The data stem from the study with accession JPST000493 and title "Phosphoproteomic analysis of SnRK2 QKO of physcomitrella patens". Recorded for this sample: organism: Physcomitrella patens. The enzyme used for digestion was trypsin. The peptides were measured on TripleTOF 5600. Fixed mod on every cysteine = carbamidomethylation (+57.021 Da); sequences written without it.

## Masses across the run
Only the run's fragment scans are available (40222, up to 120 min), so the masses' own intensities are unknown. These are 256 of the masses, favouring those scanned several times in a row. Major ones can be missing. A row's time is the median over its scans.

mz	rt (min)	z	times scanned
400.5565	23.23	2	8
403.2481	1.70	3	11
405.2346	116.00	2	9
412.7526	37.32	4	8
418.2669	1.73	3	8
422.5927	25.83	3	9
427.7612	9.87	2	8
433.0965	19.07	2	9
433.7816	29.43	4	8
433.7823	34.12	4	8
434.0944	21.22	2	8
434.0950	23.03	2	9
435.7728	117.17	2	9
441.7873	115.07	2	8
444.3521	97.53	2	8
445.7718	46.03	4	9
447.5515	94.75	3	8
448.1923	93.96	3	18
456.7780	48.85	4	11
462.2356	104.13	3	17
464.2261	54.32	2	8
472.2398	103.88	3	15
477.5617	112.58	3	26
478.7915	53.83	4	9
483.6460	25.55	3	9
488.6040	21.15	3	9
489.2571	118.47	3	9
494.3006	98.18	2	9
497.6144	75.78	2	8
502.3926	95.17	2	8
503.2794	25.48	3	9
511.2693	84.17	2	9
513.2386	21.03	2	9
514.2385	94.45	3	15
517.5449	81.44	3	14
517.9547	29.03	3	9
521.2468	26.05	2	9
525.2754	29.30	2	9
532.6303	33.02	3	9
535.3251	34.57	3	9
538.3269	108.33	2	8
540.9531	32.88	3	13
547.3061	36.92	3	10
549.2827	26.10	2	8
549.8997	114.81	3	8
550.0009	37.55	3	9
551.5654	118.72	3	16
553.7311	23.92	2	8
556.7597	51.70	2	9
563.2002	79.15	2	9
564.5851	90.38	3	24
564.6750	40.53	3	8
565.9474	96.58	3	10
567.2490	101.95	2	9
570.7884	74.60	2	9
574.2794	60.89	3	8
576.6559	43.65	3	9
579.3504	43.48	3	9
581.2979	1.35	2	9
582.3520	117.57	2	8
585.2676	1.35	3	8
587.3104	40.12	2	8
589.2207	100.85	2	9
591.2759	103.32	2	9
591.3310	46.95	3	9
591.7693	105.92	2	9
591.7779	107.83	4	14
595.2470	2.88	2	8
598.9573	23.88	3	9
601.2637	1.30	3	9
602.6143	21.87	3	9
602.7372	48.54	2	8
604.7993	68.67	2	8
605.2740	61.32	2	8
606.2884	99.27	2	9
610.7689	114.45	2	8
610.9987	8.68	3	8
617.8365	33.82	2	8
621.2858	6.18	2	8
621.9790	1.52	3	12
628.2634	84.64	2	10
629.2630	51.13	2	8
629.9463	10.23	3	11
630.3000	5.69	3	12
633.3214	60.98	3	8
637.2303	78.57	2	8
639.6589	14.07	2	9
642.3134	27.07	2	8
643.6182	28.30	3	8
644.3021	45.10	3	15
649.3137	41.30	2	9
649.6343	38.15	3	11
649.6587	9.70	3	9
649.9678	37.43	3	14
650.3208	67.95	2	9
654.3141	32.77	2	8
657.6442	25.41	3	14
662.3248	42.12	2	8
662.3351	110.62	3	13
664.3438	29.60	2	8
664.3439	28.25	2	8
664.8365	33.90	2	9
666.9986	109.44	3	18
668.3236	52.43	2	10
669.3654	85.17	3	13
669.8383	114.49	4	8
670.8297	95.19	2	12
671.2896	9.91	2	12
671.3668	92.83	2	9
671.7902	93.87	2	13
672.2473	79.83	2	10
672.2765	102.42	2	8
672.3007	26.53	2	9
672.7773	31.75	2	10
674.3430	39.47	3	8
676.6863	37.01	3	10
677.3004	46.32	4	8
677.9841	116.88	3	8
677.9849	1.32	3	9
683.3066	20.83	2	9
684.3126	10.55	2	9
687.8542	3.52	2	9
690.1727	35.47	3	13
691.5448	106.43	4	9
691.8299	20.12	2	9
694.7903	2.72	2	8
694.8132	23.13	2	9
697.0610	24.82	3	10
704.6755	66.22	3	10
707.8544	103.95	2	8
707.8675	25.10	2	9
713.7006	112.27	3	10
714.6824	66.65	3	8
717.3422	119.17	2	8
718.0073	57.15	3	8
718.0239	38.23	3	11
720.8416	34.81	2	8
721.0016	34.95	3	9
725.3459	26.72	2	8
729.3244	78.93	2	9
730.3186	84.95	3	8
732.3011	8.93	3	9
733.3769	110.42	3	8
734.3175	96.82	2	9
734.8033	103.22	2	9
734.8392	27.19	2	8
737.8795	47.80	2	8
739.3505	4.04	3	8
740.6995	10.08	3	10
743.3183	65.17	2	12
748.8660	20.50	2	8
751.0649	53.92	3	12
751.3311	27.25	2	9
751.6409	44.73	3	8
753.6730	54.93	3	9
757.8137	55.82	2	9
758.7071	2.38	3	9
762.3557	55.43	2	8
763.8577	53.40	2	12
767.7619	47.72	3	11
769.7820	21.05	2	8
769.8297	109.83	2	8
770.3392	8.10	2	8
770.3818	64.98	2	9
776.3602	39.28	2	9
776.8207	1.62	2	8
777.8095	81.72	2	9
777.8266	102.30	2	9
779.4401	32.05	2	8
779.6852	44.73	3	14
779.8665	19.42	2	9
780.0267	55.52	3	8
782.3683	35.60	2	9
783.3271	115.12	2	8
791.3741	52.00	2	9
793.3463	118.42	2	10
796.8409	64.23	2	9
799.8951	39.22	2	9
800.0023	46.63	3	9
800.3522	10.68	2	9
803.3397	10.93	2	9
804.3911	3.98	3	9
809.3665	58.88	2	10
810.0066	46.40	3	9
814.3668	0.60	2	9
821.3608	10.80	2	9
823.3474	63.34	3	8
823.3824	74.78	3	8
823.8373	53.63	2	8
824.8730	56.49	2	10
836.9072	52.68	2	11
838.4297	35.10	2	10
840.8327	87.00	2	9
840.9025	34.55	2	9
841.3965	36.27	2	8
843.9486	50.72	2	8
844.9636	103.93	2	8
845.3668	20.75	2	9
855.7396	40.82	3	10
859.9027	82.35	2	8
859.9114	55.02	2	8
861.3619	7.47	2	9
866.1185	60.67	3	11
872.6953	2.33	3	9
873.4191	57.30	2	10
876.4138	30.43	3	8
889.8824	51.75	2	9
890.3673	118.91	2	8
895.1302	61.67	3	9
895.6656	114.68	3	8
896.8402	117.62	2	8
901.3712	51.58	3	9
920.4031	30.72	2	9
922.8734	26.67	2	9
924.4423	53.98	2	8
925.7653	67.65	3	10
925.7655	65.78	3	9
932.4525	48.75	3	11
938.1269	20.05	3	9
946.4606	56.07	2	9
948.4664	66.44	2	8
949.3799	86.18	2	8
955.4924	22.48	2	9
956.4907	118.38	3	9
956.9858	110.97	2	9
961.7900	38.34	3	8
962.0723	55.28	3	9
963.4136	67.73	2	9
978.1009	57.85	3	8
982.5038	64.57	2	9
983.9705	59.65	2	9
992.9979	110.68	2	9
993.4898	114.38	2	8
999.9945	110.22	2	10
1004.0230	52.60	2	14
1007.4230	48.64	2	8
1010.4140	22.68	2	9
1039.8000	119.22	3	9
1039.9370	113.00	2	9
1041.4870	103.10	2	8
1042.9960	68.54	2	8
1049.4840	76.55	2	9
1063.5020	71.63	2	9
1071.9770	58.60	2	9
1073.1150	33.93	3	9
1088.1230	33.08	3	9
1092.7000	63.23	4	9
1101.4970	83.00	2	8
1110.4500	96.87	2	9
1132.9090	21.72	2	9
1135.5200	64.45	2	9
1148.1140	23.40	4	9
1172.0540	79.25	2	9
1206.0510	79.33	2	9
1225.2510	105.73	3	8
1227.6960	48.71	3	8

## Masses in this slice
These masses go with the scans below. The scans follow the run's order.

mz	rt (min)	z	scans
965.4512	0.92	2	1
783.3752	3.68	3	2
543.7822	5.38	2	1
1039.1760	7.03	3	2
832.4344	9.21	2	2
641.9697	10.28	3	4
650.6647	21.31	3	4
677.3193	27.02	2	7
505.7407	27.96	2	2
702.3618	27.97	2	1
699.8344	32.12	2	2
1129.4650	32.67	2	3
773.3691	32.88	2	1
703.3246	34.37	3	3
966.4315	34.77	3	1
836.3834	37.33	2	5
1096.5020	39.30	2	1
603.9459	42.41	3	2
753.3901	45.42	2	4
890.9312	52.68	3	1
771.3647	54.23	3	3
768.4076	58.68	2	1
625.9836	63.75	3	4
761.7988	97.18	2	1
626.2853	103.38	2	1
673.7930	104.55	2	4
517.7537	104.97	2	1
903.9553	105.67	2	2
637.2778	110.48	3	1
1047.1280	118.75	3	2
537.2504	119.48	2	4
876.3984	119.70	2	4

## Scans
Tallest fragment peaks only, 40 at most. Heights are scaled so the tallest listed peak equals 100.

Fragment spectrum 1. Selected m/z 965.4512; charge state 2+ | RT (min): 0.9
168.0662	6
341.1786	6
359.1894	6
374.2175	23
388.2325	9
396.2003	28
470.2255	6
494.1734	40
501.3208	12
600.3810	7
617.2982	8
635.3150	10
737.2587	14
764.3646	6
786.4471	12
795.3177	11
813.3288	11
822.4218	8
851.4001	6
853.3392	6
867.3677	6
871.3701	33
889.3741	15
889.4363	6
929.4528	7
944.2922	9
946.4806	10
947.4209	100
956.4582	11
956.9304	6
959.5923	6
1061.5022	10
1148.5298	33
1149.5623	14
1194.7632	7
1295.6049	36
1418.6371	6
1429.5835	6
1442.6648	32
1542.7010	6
Candidates, best first: {"SGLTEFFSDCGEVLNVR": 0.99}
Interpreted peaks: 1295.6049 is y11, 1148.5298 is y10, 1442.6648 is y12, 501.3208 is y4, 786.4471 is y7, 956.4582 is parent-H2O^2+, 946.4806 is y8, 1061.5022 is y9, 635.3150 is b6, 388.2325 is y3, 617.2982 is b6-H2O, 600.3810 is y5, 929.4528 is y8-NH3, 1429.5835 is b13, 764.3646 is b7-H2O, 956.9304 is parent-NH3^2+, 470.2255 is b5-H2O, 1542.7010 is b14, 341.1786 is b4-H2O, 851.4001 is b8-H2O, 359.1894 is b4

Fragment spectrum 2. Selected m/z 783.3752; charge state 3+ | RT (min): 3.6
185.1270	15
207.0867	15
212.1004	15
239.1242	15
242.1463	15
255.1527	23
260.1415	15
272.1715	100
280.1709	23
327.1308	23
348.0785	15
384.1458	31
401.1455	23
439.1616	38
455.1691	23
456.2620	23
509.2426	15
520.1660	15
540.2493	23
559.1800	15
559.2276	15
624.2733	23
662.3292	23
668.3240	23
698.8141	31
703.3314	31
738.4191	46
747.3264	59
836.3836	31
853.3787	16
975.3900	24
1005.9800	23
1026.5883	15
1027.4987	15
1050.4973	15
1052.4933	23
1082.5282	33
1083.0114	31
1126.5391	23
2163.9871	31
Candidates, best first: {"LAGPNDGVEVATTASEPAKTS(ph)PR": 0.85}
Interpreted peaks: 272.1715 is y2, 738.4191 is y7-H3PO4, 439.1616 is y3, 2163.9871 is y21, 698.8141 is y13^2+, 836.3836 is b9-NH3, 327.1308 is internal PND, 668.3240 is y5, 1052.4933 is y9, 185.1270 is b2, 242.1463 is b3

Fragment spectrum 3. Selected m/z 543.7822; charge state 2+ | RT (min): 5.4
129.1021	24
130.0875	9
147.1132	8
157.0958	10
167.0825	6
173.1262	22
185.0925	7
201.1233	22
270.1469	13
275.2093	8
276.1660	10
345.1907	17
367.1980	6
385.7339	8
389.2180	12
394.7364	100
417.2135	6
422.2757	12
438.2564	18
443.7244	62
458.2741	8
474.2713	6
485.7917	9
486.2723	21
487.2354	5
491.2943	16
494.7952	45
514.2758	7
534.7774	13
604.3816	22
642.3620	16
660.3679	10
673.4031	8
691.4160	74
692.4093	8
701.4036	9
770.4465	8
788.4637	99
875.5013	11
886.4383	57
Candidates, best first: {"LSPSLS(ph)FKK": 0.98}
Interpreted peaks: 394.7364 is y7-H3PO4^2+, 788.4637 is y7-H3PO4, 691.4160 is y6-H3PO4, 443.7244 is y7^2+, 886.4383 is y7, 494.7952 is parent-H3PO4^2+, 129.1021 is y1-H2O, 604.3816 is y5-H3PO4, 173.1262 is a2, 201.1233 is b2, 438.2564 is y8-H3PO4^2+, 491.2943 is y4-H3PO4, 534.7774 is parent-H2O^2+, 422.2757 is y3, 875.5013 is y8-H3PO4, 157.0958 is internal SP-CO, 130.0875 is y1-NH3, 147.1132 is y1, 275.2093 is y2, 185.0925 is internal SP, 367.1980 is b4-H2O, 167.0825 is internal SP-H2O, 487.2354 is y8^2+

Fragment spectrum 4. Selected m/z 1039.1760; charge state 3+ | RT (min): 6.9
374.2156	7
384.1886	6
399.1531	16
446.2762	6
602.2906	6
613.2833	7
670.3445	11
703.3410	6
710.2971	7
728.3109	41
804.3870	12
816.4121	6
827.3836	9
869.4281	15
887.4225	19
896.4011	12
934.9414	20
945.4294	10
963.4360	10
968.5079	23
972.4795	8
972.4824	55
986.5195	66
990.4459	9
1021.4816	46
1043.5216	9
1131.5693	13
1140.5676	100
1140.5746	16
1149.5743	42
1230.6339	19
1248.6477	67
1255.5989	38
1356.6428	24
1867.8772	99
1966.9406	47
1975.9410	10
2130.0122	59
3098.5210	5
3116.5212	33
Candidates, best first: {"EGSITSIQAVYVPADDLTDPAPATTFAHLD": 0.90}
Interpreted peaks: 1140.5676 is y11, 1867.8772 is y18, 1248.6477 is b12, 986.5195 is b10, 2130.0122 is y20, 1966.9406 is y19, 1149.5743 is b11, 1255.5989 is y12, 1356.6428 is y13, 968.5079 is b10-H2O, 1230.6339 is b12-H2O, 399.1531 is internal PADD, 869.4281 is b9-H2O, 1131.5693 is b11-H2O, 804.3870 is y7, 670.3445 is b7-H2O, 1975.9410 is b19, 1043.5216 is y10, 972.4795 is y9, 613.2833 is internal PADDLT, 816.4121 is b8, 703.3410 is y6, 384.1886 is y3, 602.2906 is y5

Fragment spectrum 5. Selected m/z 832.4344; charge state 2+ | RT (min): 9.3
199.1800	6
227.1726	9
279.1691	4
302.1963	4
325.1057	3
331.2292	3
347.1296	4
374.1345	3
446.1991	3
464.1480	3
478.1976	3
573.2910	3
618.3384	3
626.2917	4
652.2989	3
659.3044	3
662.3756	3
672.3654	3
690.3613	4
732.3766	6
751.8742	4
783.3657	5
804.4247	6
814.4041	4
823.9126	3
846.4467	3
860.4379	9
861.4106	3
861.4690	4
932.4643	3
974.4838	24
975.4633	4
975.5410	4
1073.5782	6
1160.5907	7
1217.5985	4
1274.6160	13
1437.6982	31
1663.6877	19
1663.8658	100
Candidates, best first: {"IIYGGSVNGANSAELAK": 0.99}
Interpreted peaks: 1437.6982 is y15, 974.4838 is y10, 1274.6160 is y14, 860.4379 is y9, 227.1726 is b2, 1160.5907 is y12, 199.1800 is a2, 732.3766 is y7, 804.4247 is b8, 690.3613 is b7, 1217.5985 is y13, 672.3654 is b7-H2O, 823.9126 is parent-NH3^2+, 331.2292 is y3, 573.2910 is b6-H2O, 618.3384 is y6, 662.3756 is a7, 932.4643 is b10

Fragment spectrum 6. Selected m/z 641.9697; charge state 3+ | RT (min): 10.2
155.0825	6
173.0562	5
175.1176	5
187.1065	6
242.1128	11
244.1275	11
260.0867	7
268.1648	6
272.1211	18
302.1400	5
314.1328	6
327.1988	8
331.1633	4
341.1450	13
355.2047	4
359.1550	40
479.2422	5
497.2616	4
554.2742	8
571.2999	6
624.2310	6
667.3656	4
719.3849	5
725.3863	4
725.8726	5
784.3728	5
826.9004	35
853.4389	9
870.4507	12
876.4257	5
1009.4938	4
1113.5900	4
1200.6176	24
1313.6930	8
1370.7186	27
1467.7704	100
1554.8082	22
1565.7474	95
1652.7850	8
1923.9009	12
Candidates, best first: {"GDVSPGLSSGVGELGS(ph)NRR": 0.90, "GDVSPGLSS(ph)GVGELGSNRR": 0.05}
Interpreted peaks (best match): 1467.7704 is y15-H3PO4, 1565.7474 is y15, 359.1550 is b4, 826.9004 is y16^2+, 1370.7186 is y14-H3PO4, 1200.6176 is y12-H3PO4, 1554.8082 is y16-H3PO4, 272.1211 is b3, 341.1450 is b4-H2O, 870.4507 is y8-H3PO4, 1923.9009 is parent, 244.1275 is a3, 242.1128 is internal SPG, 1313.6930 is y13-H3PO4, 1652.7850 is y16, 268.1648 is internal PGL, 155.0825 is internal PG, 571.2999 is y5-H3PO4, 187.1065 is internal VS, 173.0562 is b2, 175.1176 is y1, 876.4257 is y17^2+, 1113.5900 is y11-H3PO4, 331.1633 is a4

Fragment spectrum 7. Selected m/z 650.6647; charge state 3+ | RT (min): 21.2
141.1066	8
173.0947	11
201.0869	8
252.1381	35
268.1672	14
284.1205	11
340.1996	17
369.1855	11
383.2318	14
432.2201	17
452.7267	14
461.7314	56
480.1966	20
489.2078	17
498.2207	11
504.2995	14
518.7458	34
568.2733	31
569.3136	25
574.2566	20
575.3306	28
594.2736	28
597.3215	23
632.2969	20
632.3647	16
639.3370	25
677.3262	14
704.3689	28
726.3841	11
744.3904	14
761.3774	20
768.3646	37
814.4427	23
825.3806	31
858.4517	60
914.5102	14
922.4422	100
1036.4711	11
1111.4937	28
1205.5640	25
Candidates, best first: {"VDPATIFGLNPGEAFM(ox)VR": 0.90}
Interpreted peaks: 922.4422 is y8, 461.7314 is y8^2+, 768.3646 is y6, 518.7458 is y9^2+, 825.3806 is y7, 575.3306 is y5-CH4SO, 704.3689 is y6-CH4SO, 639.3370 is y5, 597.3215 is b6, 432.2201 is internal FGLN, 914.5102 is b9, 452.7267 is y8-H2O^2+, 677.3262 is y12^2+, 744.3904 is b7, 1036.4711 is y9, 284.1205 is internal DPA, 726.3841 is b7-H2O, 201.0869 is internal EA

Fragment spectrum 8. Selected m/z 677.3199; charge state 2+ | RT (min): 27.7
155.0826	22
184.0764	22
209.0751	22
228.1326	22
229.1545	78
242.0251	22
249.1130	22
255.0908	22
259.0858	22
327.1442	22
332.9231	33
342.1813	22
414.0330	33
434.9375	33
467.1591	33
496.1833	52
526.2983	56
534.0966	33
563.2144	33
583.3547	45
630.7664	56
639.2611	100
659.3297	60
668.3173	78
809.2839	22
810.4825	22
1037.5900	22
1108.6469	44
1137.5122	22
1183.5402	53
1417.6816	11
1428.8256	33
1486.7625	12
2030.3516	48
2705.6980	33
Candidates, best first: unidentified

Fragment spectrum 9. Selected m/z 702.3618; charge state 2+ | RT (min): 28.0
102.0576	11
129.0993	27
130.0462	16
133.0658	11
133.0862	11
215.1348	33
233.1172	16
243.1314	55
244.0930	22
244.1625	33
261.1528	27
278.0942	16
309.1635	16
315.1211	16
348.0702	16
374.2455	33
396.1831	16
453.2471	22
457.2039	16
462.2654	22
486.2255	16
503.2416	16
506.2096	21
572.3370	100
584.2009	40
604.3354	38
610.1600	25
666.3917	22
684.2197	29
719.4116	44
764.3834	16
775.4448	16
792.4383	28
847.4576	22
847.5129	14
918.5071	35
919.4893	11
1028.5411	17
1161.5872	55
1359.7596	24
Candidates, best first: {"IEDQAQFPTLGGK": 0.99}
Interpreted peaks: 572.3370 is y6, 1161.5872 is y11, 243.1314 is b2, 719.4116 is y7, 918.5071 is y9, 215.1348 is a2, 374.2455 is y4, 261.1528 is y3, 847.4576 is y8, 244.0930 is internal DQ, 1028.5411 is y10-H2O, 486.2255 is b4

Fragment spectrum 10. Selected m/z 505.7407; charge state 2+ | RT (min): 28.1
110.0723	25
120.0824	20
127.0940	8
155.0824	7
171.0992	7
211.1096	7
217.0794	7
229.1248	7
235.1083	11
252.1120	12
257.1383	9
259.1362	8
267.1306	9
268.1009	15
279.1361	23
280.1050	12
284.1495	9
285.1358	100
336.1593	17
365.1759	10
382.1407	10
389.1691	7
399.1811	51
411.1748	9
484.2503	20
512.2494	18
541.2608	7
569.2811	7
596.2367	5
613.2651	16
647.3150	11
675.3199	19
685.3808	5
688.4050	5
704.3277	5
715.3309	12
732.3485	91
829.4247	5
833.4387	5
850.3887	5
Candidates, best first: {"FHNIYGPY": 0.85}
Interpreted peaks: 285.1358 is b2, 732.3485 is b6, 399.1811 is b3, 110.0723 is imm. H, 279.1361 is y2, 120.0824 is imm. F, 675.3199 is b5, 336.1593 is y3, 252.1120 is internal HN, 715.3309 is b6-NH3, 257.1383 is a2, 267.1306 is b2-H2O, 155.0824 is internal GP

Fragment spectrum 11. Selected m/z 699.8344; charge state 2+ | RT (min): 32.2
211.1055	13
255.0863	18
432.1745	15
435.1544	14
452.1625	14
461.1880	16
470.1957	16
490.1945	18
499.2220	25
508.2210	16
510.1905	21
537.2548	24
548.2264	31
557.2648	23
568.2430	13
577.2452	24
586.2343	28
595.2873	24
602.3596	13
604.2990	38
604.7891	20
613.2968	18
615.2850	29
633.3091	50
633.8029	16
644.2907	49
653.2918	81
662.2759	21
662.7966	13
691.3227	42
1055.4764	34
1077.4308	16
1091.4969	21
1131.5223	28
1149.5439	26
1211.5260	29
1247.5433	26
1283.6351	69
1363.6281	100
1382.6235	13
Candidates, best first: unidentified

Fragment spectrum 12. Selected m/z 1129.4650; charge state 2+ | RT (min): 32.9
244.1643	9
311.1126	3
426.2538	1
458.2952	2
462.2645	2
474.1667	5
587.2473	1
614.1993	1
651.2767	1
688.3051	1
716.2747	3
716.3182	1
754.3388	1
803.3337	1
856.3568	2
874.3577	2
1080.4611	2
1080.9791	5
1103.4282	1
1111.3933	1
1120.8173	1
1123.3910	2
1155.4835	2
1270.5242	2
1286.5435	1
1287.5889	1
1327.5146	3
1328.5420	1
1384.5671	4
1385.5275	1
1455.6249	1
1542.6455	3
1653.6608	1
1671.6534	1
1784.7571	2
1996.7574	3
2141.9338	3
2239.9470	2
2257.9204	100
Candidates, best first: {"M(ox)YYLESAGGDGDQTS(ph)ETIPK": 0.90, "M(ox)YYLESAGGDGDQT(ph)SETIPK": 0.05}
Interpreted peaks (best match): 2257.9204 is parent, 244.1643 is y2, 474.1667 is b3, 1384.5671 is y13, 1542.6455 is y15, 1996.7574 is b18-H2O, 874.3577 is b7, 856.3568 is b7-H2O, 1784.7571 is y17, 1080.4611 is parent-H3PO4^2+, 1155.4835 is y10, 1270.5242 is y11, 458.2952 is y4, 1103.4282 is b10, 587.2473 is b4, 803.3337 is b6, 1385.5275 is b13-H2O, 1671.6534 is y16, 1653.6608 is y16-H2O, 1455.6249 is y14, 754.3388 is y6

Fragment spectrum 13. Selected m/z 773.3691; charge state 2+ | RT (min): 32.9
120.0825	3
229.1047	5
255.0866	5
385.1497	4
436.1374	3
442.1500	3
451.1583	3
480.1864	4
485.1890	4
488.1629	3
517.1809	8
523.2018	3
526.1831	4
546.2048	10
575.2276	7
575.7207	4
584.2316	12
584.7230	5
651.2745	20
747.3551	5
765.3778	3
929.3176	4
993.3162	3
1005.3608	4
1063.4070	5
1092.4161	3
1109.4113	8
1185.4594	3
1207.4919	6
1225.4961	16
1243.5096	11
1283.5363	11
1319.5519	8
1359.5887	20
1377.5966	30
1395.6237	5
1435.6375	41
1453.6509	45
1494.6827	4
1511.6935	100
Candidates, best first: unassigned

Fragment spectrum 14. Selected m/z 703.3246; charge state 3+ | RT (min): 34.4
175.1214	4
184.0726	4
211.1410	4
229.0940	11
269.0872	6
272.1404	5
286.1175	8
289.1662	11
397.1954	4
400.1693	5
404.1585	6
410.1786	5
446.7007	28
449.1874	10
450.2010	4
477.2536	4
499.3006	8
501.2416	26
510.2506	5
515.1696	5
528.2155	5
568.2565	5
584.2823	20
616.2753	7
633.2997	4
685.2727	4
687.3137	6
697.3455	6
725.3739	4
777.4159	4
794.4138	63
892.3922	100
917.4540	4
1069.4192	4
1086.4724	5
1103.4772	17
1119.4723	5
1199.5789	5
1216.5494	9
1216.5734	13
Candidates, best first: {"NNGYLAANGNNIPLT(ph)PDNR": 0.99}
Interpreted peaks: 892.3922 is y7, 794.4138 is y7-H3PO4, 446.7007 is y7^2+, 501.2416 is y4, 584.2823 is y5-H3PO4, 1103.4772 is b11, 1216.5734 is b12, 229.0940 is b2, 289.1662 is y2, 1216.5494 is y10-NH3, 286.1175 is b3, 616.2753 is b6-NH3, 269.0872 is b3-NH3, 687.3137 is b7-NH3, 272.1404 is y2-NH3, 1086.4724 is b11-NH3, 633.2997 is b6, 175.1214 is y1

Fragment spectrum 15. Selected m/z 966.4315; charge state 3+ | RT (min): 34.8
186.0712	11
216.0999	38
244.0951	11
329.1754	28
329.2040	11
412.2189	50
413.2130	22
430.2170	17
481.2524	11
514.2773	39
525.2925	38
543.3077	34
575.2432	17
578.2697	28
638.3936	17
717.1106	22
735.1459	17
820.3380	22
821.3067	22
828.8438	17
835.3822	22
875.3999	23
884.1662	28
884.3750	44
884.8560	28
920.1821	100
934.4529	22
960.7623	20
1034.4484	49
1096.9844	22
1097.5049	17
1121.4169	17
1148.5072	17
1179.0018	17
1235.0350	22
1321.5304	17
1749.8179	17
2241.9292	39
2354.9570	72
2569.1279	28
Candidates, best first: {"TNITILTEEDGAS(ph)PARNPPM(ox)DAM(ox)NAR": 0.90}
Interpreted peaks: 2354.9570 is y21, 412.2189 is b4-H2O, 1034.4484 is y9, 884.3750 is y16^2+, 514.2773 is y5-CH4SO, 2241.9292 is y20, 216.0999 is b2, 543.3077 is b5, 329.1754 is b3, 578.2697 is y5, 2569.1279 is y23, 875.3999 is b16^2+, 820.3380 is y14^2+, 835.3822 is y16-H3PO4^2+, 960.7623 is parent-NH3^3+, 638.3936 is b6-H2O, 1749.8179 is b16, 244.0951 is internal DGA

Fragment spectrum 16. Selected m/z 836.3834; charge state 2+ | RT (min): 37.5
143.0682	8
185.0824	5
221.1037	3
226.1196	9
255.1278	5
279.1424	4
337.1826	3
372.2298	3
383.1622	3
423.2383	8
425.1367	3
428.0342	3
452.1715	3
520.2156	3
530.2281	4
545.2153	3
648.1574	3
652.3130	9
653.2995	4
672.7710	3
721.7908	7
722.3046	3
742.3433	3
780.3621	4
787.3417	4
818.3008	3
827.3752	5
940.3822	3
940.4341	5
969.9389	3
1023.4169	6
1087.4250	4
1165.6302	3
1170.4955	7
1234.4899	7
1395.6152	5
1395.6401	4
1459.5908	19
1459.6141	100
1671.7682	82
Candidates, best first: {"VIPQFM(ox)CQGGDFTR": 0.99}
Interpreted peaks: 1459.6141 is y12, 1671.7682 is parent, 226.1196 is internal PQ, 652.3130 is y6, 423.2383 is y3, 1234.4899 is y10, 1170.4955 is y10-CH4SO, 721.7908 is y12-NH3^2+, 827.3752 is parent-H2O^2+, 1395.6152 is y12-CH4SO, 780.3621 is y7, 1087.4250 is y9, 672.7710 is y11-H2O^2+, 940.3822 is y8

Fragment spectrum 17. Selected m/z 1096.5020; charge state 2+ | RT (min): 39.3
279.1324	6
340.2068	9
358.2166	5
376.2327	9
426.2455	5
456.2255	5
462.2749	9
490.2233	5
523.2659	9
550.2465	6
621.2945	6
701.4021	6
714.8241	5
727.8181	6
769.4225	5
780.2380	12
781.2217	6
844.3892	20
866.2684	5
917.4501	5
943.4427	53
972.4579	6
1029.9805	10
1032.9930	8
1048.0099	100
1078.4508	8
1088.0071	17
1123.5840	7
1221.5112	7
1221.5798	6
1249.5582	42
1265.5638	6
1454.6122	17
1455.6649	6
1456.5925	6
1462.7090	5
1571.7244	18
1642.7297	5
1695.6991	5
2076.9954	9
Candidates, best first: {"RQESVEDVPCGNTVAM(ox)VGLD": 0.90}
Interpreted peaks: 943.4427 is b8, 1249.5582 is y12, 844.3892 is b7, 1571.7244 is b14, 1088.0071 is parent-NH3^2+, 1454.6122 is b13-H2O, 1029.9805 is b19^2+, 550.2465 is y5, 727.8181 is b13-H2O^2+, 621.2945 is y6, 1642.7297 is b15, 917.4501 is y9-H2O

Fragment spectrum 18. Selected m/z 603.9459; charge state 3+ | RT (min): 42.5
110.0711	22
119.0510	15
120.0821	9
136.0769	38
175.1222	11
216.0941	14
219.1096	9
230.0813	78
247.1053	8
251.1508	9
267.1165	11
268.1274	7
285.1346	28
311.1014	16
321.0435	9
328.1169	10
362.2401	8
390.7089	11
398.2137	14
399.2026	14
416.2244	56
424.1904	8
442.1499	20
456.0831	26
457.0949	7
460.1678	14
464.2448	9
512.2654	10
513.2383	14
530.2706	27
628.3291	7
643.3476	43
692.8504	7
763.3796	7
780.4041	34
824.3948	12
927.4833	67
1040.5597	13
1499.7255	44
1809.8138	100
Candidates, best first: {"YM(ox)DENTIFHLNPSGR": 0.99}
Interpreted peaks: 1809.8138 is parent, 927.4833 is y8, 416.2244 is y4, 1499.7255 is y13, 643.3476 is y6, 136.0769 is imm. Y, 780.4041 is y7, 285.1346 is internal FH, 530.2706 is y5, 110.0711 is imm. H, 311.1014 is b2, 399.2026 is y4-NH3, 460.1678 is internal DENT, 513.2383 is y5-NH3, 398.2137 is y4-H2O, 1040.5597 is y9, 175.1222 is y1, 390.7089 is y7^2+, 512.2654 is y5-H2O, 120.0821 is imm. F, 251.1508 is internal HL, 464.2448 is y8^2+, 247.1053 is b2-CH4SO, 628.3291 is y11^2+, 692.8504 is y12^2+, 763.3796 is y7-NH3

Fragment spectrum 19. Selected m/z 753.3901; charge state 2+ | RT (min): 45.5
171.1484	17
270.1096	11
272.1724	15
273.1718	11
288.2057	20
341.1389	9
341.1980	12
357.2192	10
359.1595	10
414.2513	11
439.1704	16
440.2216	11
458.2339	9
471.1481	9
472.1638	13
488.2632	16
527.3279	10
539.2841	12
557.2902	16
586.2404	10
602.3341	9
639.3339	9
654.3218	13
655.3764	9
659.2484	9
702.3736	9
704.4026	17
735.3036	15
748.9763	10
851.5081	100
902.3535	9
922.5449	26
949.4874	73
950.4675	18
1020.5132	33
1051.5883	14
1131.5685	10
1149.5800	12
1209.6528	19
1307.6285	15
Candidates, best first: {"VVGTQAPVELGS(ph)LR": 0.99}
Interpreted peaks: 288.2057 is y2, 1209.6528 is y12-H3PO4, 950.4675 is y8, 704.4026 is parent-H3PO4^2+, 171.1484 is a2, 1307.6285 is y12, 1051.5883 is b11, 654.3218 is y12^2+, 539.2841 is b6-NH3, 1149.5800 is y10, 414.2513 is y4-H3PO4, 357.2192 is b4, 527.3279 is y5-H3PO4, 1131.5685 is y10-H2O

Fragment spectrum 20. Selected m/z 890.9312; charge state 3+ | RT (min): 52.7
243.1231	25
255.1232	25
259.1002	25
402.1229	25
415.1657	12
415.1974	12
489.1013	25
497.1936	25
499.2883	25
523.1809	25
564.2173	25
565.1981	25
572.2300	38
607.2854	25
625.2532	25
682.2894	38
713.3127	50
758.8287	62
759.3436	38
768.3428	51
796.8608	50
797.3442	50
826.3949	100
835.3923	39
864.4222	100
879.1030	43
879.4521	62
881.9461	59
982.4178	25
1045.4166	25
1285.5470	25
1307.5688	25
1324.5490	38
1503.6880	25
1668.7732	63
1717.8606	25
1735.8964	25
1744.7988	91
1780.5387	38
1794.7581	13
Candidates, best first: unidentified

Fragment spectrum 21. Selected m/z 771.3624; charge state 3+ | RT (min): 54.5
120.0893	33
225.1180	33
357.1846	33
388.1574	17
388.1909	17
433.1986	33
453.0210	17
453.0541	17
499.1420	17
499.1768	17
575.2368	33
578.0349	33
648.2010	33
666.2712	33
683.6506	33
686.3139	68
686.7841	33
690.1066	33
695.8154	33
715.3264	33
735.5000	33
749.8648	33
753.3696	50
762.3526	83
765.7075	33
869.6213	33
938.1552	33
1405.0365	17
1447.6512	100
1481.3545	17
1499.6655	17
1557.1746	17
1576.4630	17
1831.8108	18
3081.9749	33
Candidates, best first: unassigned

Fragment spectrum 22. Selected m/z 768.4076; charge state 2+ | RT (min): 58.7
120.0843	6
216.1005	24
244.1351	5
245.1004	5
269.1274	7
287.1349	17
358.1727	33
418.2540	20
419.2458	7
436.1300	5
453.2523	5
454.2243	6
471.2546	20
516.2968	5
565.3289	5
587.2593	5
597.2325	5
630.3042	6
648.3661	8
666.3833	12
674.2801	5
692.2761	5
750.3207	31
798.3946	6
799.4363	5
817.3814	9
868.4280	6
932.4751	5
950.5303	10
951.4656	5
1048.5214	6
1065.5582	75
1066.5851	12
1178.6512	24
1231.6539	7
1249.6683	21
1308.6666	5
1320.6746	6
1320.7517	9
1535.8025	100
Candidates, best first: {"NTAALN(deam)GNITFSIAK": 0.95}
Interpreted peaks: 1535.8025 is parent, 1065.5582 is y10, 358.1727 is b4, 216.1005 is b2, 1178.6512 is y11, 1249.6683 is y12, 471.2546 is b5, 287.1349 is b3, 666.3833 is y6, 950.5303 is y9, 648.3661 is y6-H2O, 269.1274 is b3-H2O, 1231.6539 is y12-H2O, 454.2243 is b5-NH3, 1048.5214 is y10-NH3, 453.2523 is b5-H2O, 565.3289 is y5

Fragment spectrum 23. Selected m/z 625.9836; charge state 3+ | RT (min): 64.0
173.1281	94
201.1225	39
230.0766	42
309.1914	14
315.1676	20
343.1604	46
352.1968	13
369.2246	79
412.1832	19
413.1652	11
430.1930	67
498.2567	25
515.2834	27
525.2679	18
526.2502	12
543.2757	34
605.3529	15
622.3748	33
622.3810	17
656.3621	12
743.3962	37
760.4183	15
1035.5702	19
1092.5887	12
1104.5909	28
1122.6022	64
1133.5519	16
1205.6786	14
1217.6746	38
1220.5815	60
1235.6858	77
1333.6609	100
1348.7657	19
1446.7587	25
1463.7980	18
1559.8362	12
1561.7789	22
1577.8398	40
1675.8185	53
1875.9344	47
Candidates, best first: {"SLNDIISSGLSS(ph)PRPPR": 0.45, "SINDIISSGLSS(ph)PRPPR": 0.45, "SLNDIISSGLS(ph)SPRPPR": 0.05}
Interpreted peaks (best match): 1333.6609 is y12, 173.1281 is a2, 369.2246 is y3, 1235.6858 is y12-H3PO4, 430.1930 is b4, 1122.6022 is y11-H3PO4, 1220.5815 is y11, 1675.8185 is y15, 1875.9344 is parent, 343.1604 is internal LND, 230.0766 is internal ND, 1577.8398 is y15-H3PO4, 201.1225 is b2, 743.3962 is b7, 543.2757 is b5, 515.2834 is a5, 1446.7587 is y13, 1561.7789 is y14, 315.1676 is b3, 1035.5702 is y10-H3PO4, 412.1832 is b4-H2O, 1348.7657 is y13-H3PO4, 1463.7980 is y14-H3PO4, 525.2679 is b5-H2O, 622.3810 is y5, 1133.5519 is y10, 605.3529 is y5-NH3, 352.1968 is y3-NH3, 656.3621 is b6, 526.2502 is b5-NH3, 413.1652 is b4-NH3

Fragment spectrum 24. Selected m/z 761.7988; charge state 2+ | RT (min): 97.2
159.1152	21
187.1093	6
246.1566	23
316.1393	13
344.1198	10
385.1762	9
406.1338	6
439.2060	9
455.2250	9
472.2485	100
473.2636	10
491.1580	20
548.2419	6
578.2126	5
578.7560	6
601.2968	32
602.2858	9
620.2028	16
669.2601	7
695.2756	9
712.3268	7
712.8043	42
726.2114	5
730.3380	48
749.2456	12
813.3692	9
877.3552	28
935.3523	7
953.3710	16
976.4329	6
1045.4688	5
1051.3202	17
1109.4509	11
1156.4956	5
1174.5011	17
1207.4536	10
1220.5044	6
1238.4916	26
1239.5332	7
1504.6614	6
Candidates, best first: {"SVES(ph)YM(ox)EEPEAR": 0.90}
Interpreted peaks: 472.2485 is y4, 730.3380 is y6, 712.8043 is parent-H3PO4^2+, 601.2968 is y5, 877.3552 is y7, 1238.4916 is y10-H3PO4, 246.1566 is y2, 159.1152 is a2, 1051.3202 is b8, 953.3710 is b8-H3PO4, 1109.4509 is y9-H3PO4, 1207.4536 is y9, 385.1762 is b4-H3PO4, 455.2250 is y4-NH3, 695.2756 is b6-H3PO4, 712.3268 is y6-H2O, 976.4329 is y8-CH4SO, 187.1093 is b2, 548.2419 is b5-H3PO4

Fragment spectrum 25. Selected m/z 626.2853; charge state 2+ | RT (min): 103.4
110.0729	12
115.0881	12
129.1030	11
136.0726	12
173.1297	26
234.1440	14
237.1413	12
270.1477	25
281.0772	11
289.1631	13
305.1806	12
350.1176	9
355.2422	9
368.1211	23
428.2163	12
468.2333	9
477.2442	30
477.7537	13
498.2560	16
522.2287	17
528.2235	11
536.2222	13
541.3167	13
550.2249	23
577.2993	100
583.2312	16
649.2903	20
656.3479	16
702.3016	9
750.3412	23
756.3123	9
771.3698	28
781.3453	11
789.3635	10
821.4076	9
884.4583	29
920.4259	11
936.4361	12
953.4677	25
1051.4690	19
Candidates, best first: {"SLS(ph)LDDHVASK": 0.95}
Interpreted peaks: 577.2993 is parent-H3PO4^2+, 477.2442 is y9-H3PO4^2+, 884.4583 is y8, 771.3698 is y7, 173.1297 is a2, 270.1477 is b3-H3PO4, 953.4677 is y9-H3PO4, 368.1211 is b3, 750.3412 is b7-H3PO4, 1051.4690 is y9, 656.3479 is y6, 498.2560 is b5-H3PO4, 234.1440 is y2, 541.3167 is y5, 110.0729 is imm. H, 305.1806 is y3, 129.1030 is y1-H2O, 350.1176 is b3-H2O

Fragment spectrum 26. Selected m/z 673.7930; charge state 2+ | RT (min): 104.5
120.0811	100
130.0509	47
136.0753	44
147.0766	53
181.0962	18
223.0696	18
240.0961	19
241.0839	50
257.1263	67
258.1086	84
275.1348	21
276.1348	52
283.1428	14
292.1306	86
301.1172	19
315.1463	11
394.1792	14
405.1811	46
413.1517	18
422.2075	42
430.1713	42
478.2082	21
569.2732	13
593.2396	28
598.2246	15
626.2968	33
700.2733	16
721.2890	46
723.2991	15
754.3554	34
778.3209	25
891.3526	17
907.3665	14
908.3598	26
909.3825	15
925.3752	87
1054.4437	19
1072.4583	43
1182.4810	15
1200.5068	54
Candidates, best first: {"YQWDQGFFQQ": 0.99}
Interpreted peaks: 120.0811 is imm. F, 925.3752 is b7, 292.1306 is b2, 258.1086 is y2-NH3, 257.1263 is y2-H2O, 1200.5068 is b9, 147.0766 is y1, 276.1348 is internal FQ, 130.0509 is y1-NH3, 721.2890 is b5, 405.1811 is y3-NH3, 136.0753 is imm. Y, 1072.4583 is b8, 430.1713 is internal QWD, 422.2075 is y3, 754.3554 is y6, 626.2968 is y5, 593.2396 is b4, 908.3598 is b7-NH3, 778.3209 is b6, 275.1348 is y2, 478.2082 is b3, 301.1172 is internal DQG, 1054.4437 is b8-H2O, 1182.4810 is b9-H2O, 907.3665 is b7-H2O, 569.2732 is y4, 315.1463 is internal QW

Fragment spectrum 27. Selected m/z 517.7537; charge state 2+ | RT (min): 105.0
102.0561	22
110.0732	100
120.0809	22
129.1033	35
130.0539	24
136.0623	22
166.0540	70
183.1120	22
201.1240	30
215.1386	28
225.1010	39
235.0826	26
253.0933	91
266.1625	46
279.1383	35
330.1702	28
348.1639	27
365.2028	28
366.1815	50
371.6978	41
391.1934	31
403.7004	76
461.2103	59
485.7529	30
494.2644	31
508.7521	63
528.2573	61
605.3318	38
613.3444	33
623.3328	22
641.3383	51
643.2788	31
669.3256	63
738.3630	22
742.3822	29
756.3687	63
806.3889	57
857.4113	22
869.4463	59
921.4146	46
Candidates, best first: {"IDHKFDLM(ox)": 0.50, "LDHKFDLM(ox)": 0.50}
Interpreted peaks (best match): 110.0732 is imm. H, 253.0933 is internal DH, 403.7004 is y6^2+, 166.0540 is y1, 669.3256 is y5, 756.3687 is b6, 508.7521 is parent-H2O^2+, 528.2573 is internal DHKF, 461.2103 is y7^2+, 869.4463 is b7, 806.3889 is y6, 641.3383 is b5, 366.1815 is b3, 266.1625 is internal HK, 921.4146 is y7, 371.6978 is y6-CH4SO^2+, 605.3318 is y5-CH4SO, 279.1383 is y2, 613.3444 is a5, 494.2644 is b4, 201.1240 is a2, 485.7529 is parent-CH4SO^2+, 215.1386 is y2-CH4SO, 348.1639 is b3-H2O, 102.0561 is y1-CH4SO, 120.0809 is imm. F, 623.3328 is b5-H2O, 738.3630 is b6-H2O, 857.4113 is y7-CH4SO

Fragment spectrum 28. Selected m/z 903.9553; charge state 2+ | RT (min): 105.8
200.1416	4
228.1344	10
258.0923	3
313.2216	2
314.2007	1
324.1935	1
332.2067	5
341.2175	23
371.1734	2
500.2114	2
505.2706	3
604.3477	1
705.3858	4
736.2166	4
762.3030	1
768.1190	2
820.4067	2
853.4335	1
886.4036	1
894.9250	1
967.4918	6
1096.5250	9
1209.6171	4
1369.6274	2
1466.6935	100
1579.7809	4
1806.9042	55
Candidates, best first: {"NLIPCIEFDTVGSVSR": 0.99}
Interpreted peaks: 1466.6935 is y13, 1806.9042 is parent, 341.2175 is b3, 228.1344 is b2, 1096.5250 is y10, 967.4918 is y9, 1579.7809 is y14, 1209.6171 is y11, 200.1416 is a2, 705.3858 is y7, 258.0923 is internal PC, 505.2706 is y5, 371.1734 is internal IPC, 313.2216 is a3, 820.4067 is y8, 1369.6274 is y12, 324.1935 is b3-NH3, 604.3477 is y6

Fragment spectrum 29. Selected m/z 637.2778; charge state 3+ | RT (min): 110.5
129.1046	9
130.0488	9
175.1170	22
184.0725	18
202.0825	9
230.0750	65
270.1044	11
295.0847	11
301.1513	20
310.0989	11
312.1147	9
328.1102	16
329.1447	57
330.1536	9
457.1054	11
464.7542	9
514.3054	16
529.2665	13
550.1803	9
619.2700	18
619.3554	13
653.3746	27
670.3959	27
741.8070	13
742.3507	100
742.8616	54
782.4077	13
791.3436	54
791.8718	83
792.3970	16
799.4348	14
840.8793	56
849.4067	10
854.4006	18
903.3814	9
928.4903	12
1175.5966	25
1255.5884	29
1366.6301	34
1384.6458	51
Candidates, best first: {"NDVVES(ph)EEEEPEIRR": 0.99}
Interpreted peaks: 742.3507 is y12-H3PO4^2+, 230.0750 is b2, 329.1447 is b3, 840.8793 is y13^2+, 791.3436 is y12^2+, 1384.6458 is y11-H3PO4, 1255.5884 is y10-H3PO4, 670.3959 is y5, 653.3746 is y5-NH3, 175.1170 is y1, 301.1513 is a3, 799.4348 is y6, 529.2665 is y8^2+, 741.8070 is y11^2+, 782.4077 is y6-NH3, 928.4903 is y7, 849.4067 is y14-H3PO4^2+, 312.1147 is b3-NH3, 202.0825 is a2, 464.7542 is y7^2+

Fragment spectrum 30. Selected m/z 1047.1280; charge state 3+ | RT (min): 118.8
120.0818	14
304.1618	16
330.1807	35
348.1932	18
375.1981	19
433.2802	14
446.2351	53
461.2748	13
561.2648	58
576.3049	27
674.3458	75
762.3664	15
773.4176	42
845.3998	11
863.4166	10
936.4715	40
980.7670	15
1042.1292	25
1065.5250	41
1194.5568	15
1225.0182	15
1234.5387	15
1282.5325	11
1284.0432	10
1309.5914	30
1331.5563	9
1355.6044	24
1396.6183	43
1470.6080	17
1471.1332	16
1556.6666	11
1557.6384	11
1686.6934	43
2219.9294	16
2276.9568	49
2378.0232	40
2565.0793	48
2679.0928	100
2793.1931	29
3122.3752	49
Candidates, best first: {"VTFLDGETGAENVVECSDEEYVLDAAER plus a sodium ion in place of a proton (+21.982 Da), site not determined": 0.90}
Interpreted peaks: 2679.0928 is y24, 674.3458 is y6, 561.2648 is y5, 446.2351 is y4, 2276.9568 is y20, 1396.6183 is y12, 773.4176 is y7, 1065.5250 is y9, 936.4715 is y8, 2378.0232 is y21, 330.1807 is b3-H2O, 1309.5914 is y11, 576.3049 is b5, 375.1981 is y3, 348.1932 is b3, 2219.9294 is y19, 304.1618 is y2, 1234.5387 is b12, 762.3664 is b7, 1194.5568 is y10, 433.2802 is a4, 120.0818 is imm. F, 461.2748 is b4, 1556.6666 is y13, 1282.5325 is y23^2+, 845.3998 is b8-H2O, 863.4166 is b8, 1331.5563 is y24-NH3^2+

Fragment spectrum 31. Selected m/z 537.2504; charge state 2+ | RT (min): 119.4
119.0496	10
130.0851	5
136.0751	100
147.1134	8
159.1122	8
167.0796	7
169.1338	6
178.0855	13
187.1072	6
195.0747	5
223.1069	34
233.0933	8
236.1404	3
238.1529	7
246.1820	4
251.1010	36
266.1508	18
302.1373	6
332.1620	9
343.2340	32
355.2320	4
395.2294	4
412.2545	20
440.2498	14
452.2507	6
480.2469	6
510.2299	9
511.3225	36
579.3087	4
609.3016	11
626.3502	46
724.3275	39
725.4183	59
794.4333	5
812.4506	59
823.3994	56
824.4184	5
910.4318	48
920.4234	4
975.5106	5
Candidates, best first: {"YSVDVS(ph)PVK": 0.99}
Interpreted peaks: 136.0751 is imm. Y, 725.4183 is y7-H3PO4, 812.4506 is y8-H3PO4, 823.3994 is y7, 910.4318 is y8, 626.3502 is y6-H3PO4, 724.3275 is y6, 251.1010 is b2, 511.3225 is y5-H3PO4, 223.1069 is a2, 343.2340 is y3, 412.2545 is y4-H3PO4, 609.3016 is y5, 332.1620 is b3-H2O, 510.2299 is y4, 233.0933 is b2-H2O, 147.1134 is y1, 159.1122 is internal SV-CO, 187.1072 is internal SV, 302.1373 is internal SVD, 130.0851 is y1-NH3, 246.1820 is y2

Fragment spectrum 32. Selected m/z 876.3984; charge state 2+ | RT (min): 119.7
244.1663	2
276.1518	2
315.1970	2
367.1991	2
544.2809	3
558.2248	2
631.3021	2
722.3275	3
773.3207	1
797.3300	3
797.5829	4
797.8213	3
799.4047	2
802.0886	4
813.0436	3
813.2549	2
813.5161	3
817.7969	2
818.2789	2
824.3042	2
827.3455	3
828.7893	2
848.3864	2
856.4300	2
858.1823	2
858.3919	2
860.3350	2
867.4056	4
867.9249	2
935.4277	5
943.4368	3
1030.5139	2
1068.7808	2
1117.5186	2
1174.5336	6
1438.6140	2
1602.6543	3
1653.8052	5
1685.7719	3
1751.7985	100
Candidates, best first: {"LPSS(ph)LGSSSGPASGGDAPK": 0.60, "LPS(ph)SLGSSSGPASGGDAPK": 0.40}
Interpreted peaks (best match): 1751.7985 is parent, 1174.5336 is y14, 867.4056 is parent-H2O^2+, 943.4368 is y11, 544.2809 is y6, 722.3275 is y17-H3PO4^2+, 315.1970 is y3, 799.4047 is y9, 244.1663 is y2, 631.3021 is y7, 856.4300 is y10, 367.1991 is b4-H3PO4, 1117.5186 is y13

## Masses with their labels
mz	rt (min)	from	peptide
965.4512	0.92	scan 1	SGLTEFFSDCGEVLNVR
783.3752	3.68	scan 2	LAGPNDGVEVATTASEPAKTS(ph)PR
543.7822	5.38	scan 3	LSPSLS(ph)FKK
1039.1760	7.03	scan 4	EGSITSIQAVYVPADDLTDPAPATTFAHLD
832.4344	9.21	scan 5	IIYGGSVNGANSAELAK
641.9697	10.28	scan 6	GDVSPGLSSGVGELGS(ph)NRR (site uncertain)
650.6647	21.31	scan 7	VDPATIFGLNPGEAFM(ox)VR
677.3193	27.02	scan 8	no label
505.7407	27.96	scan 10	FHNIYGPY
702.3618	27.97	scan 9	IEDQAQFPTLGGK
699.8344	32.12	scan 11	no label
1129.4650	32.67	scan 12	M(ox)YYLESAGGDGDQTS(ph)ETIPK (site uncertain)
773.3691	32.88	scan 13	no label
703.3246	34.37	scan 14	NNGYLAANGNNIPLT(ph)PDNR
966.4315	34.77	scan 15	TNITILTEEDGAS(ph)PARNPPM(ox)DAM(ox)NAR
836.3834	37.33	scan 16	VIPQFM(ox)CQGGDFTR
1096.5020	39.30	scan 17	RQESVEDVPCGNTVAM(ox)VGLD
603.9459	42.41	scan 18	YM(ox)DENTIFHLNPSGR
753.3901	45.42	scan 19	VVGTQAPVELGS(ph)LR
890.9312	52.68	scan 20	no label
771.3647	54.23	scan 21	no label
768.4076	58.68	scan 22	NTAALN(deam)GNITFSIAK
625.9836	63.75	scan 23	SLNDIISSGLSS(ph)PRPPR (site uncertain)
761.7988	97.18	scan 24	SVES(ph)YM(ox)EEPEAR
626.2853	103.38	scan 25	SLS(ph)LDDHVASK
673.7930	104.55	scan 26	YQWDQGFFQQ
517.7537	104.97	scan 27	IDHKFDLM(ox) (I or L uncertain)
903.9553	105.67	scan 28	NLIPCIEFDTVGSVSR
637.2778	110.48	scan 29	NDVVES(ph)EEEEPEIRR
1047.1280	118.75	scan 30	VTFLDGETGAENVVECSDEEYVLDAAER with a sodium ion in place of a proton (+21.982 Da); the site is not settled
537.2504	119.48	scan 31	YSVDVS(ph)PVK
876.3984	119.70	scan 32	LPSS(ph)LGSSSGPASGGDAPK (site uncertain)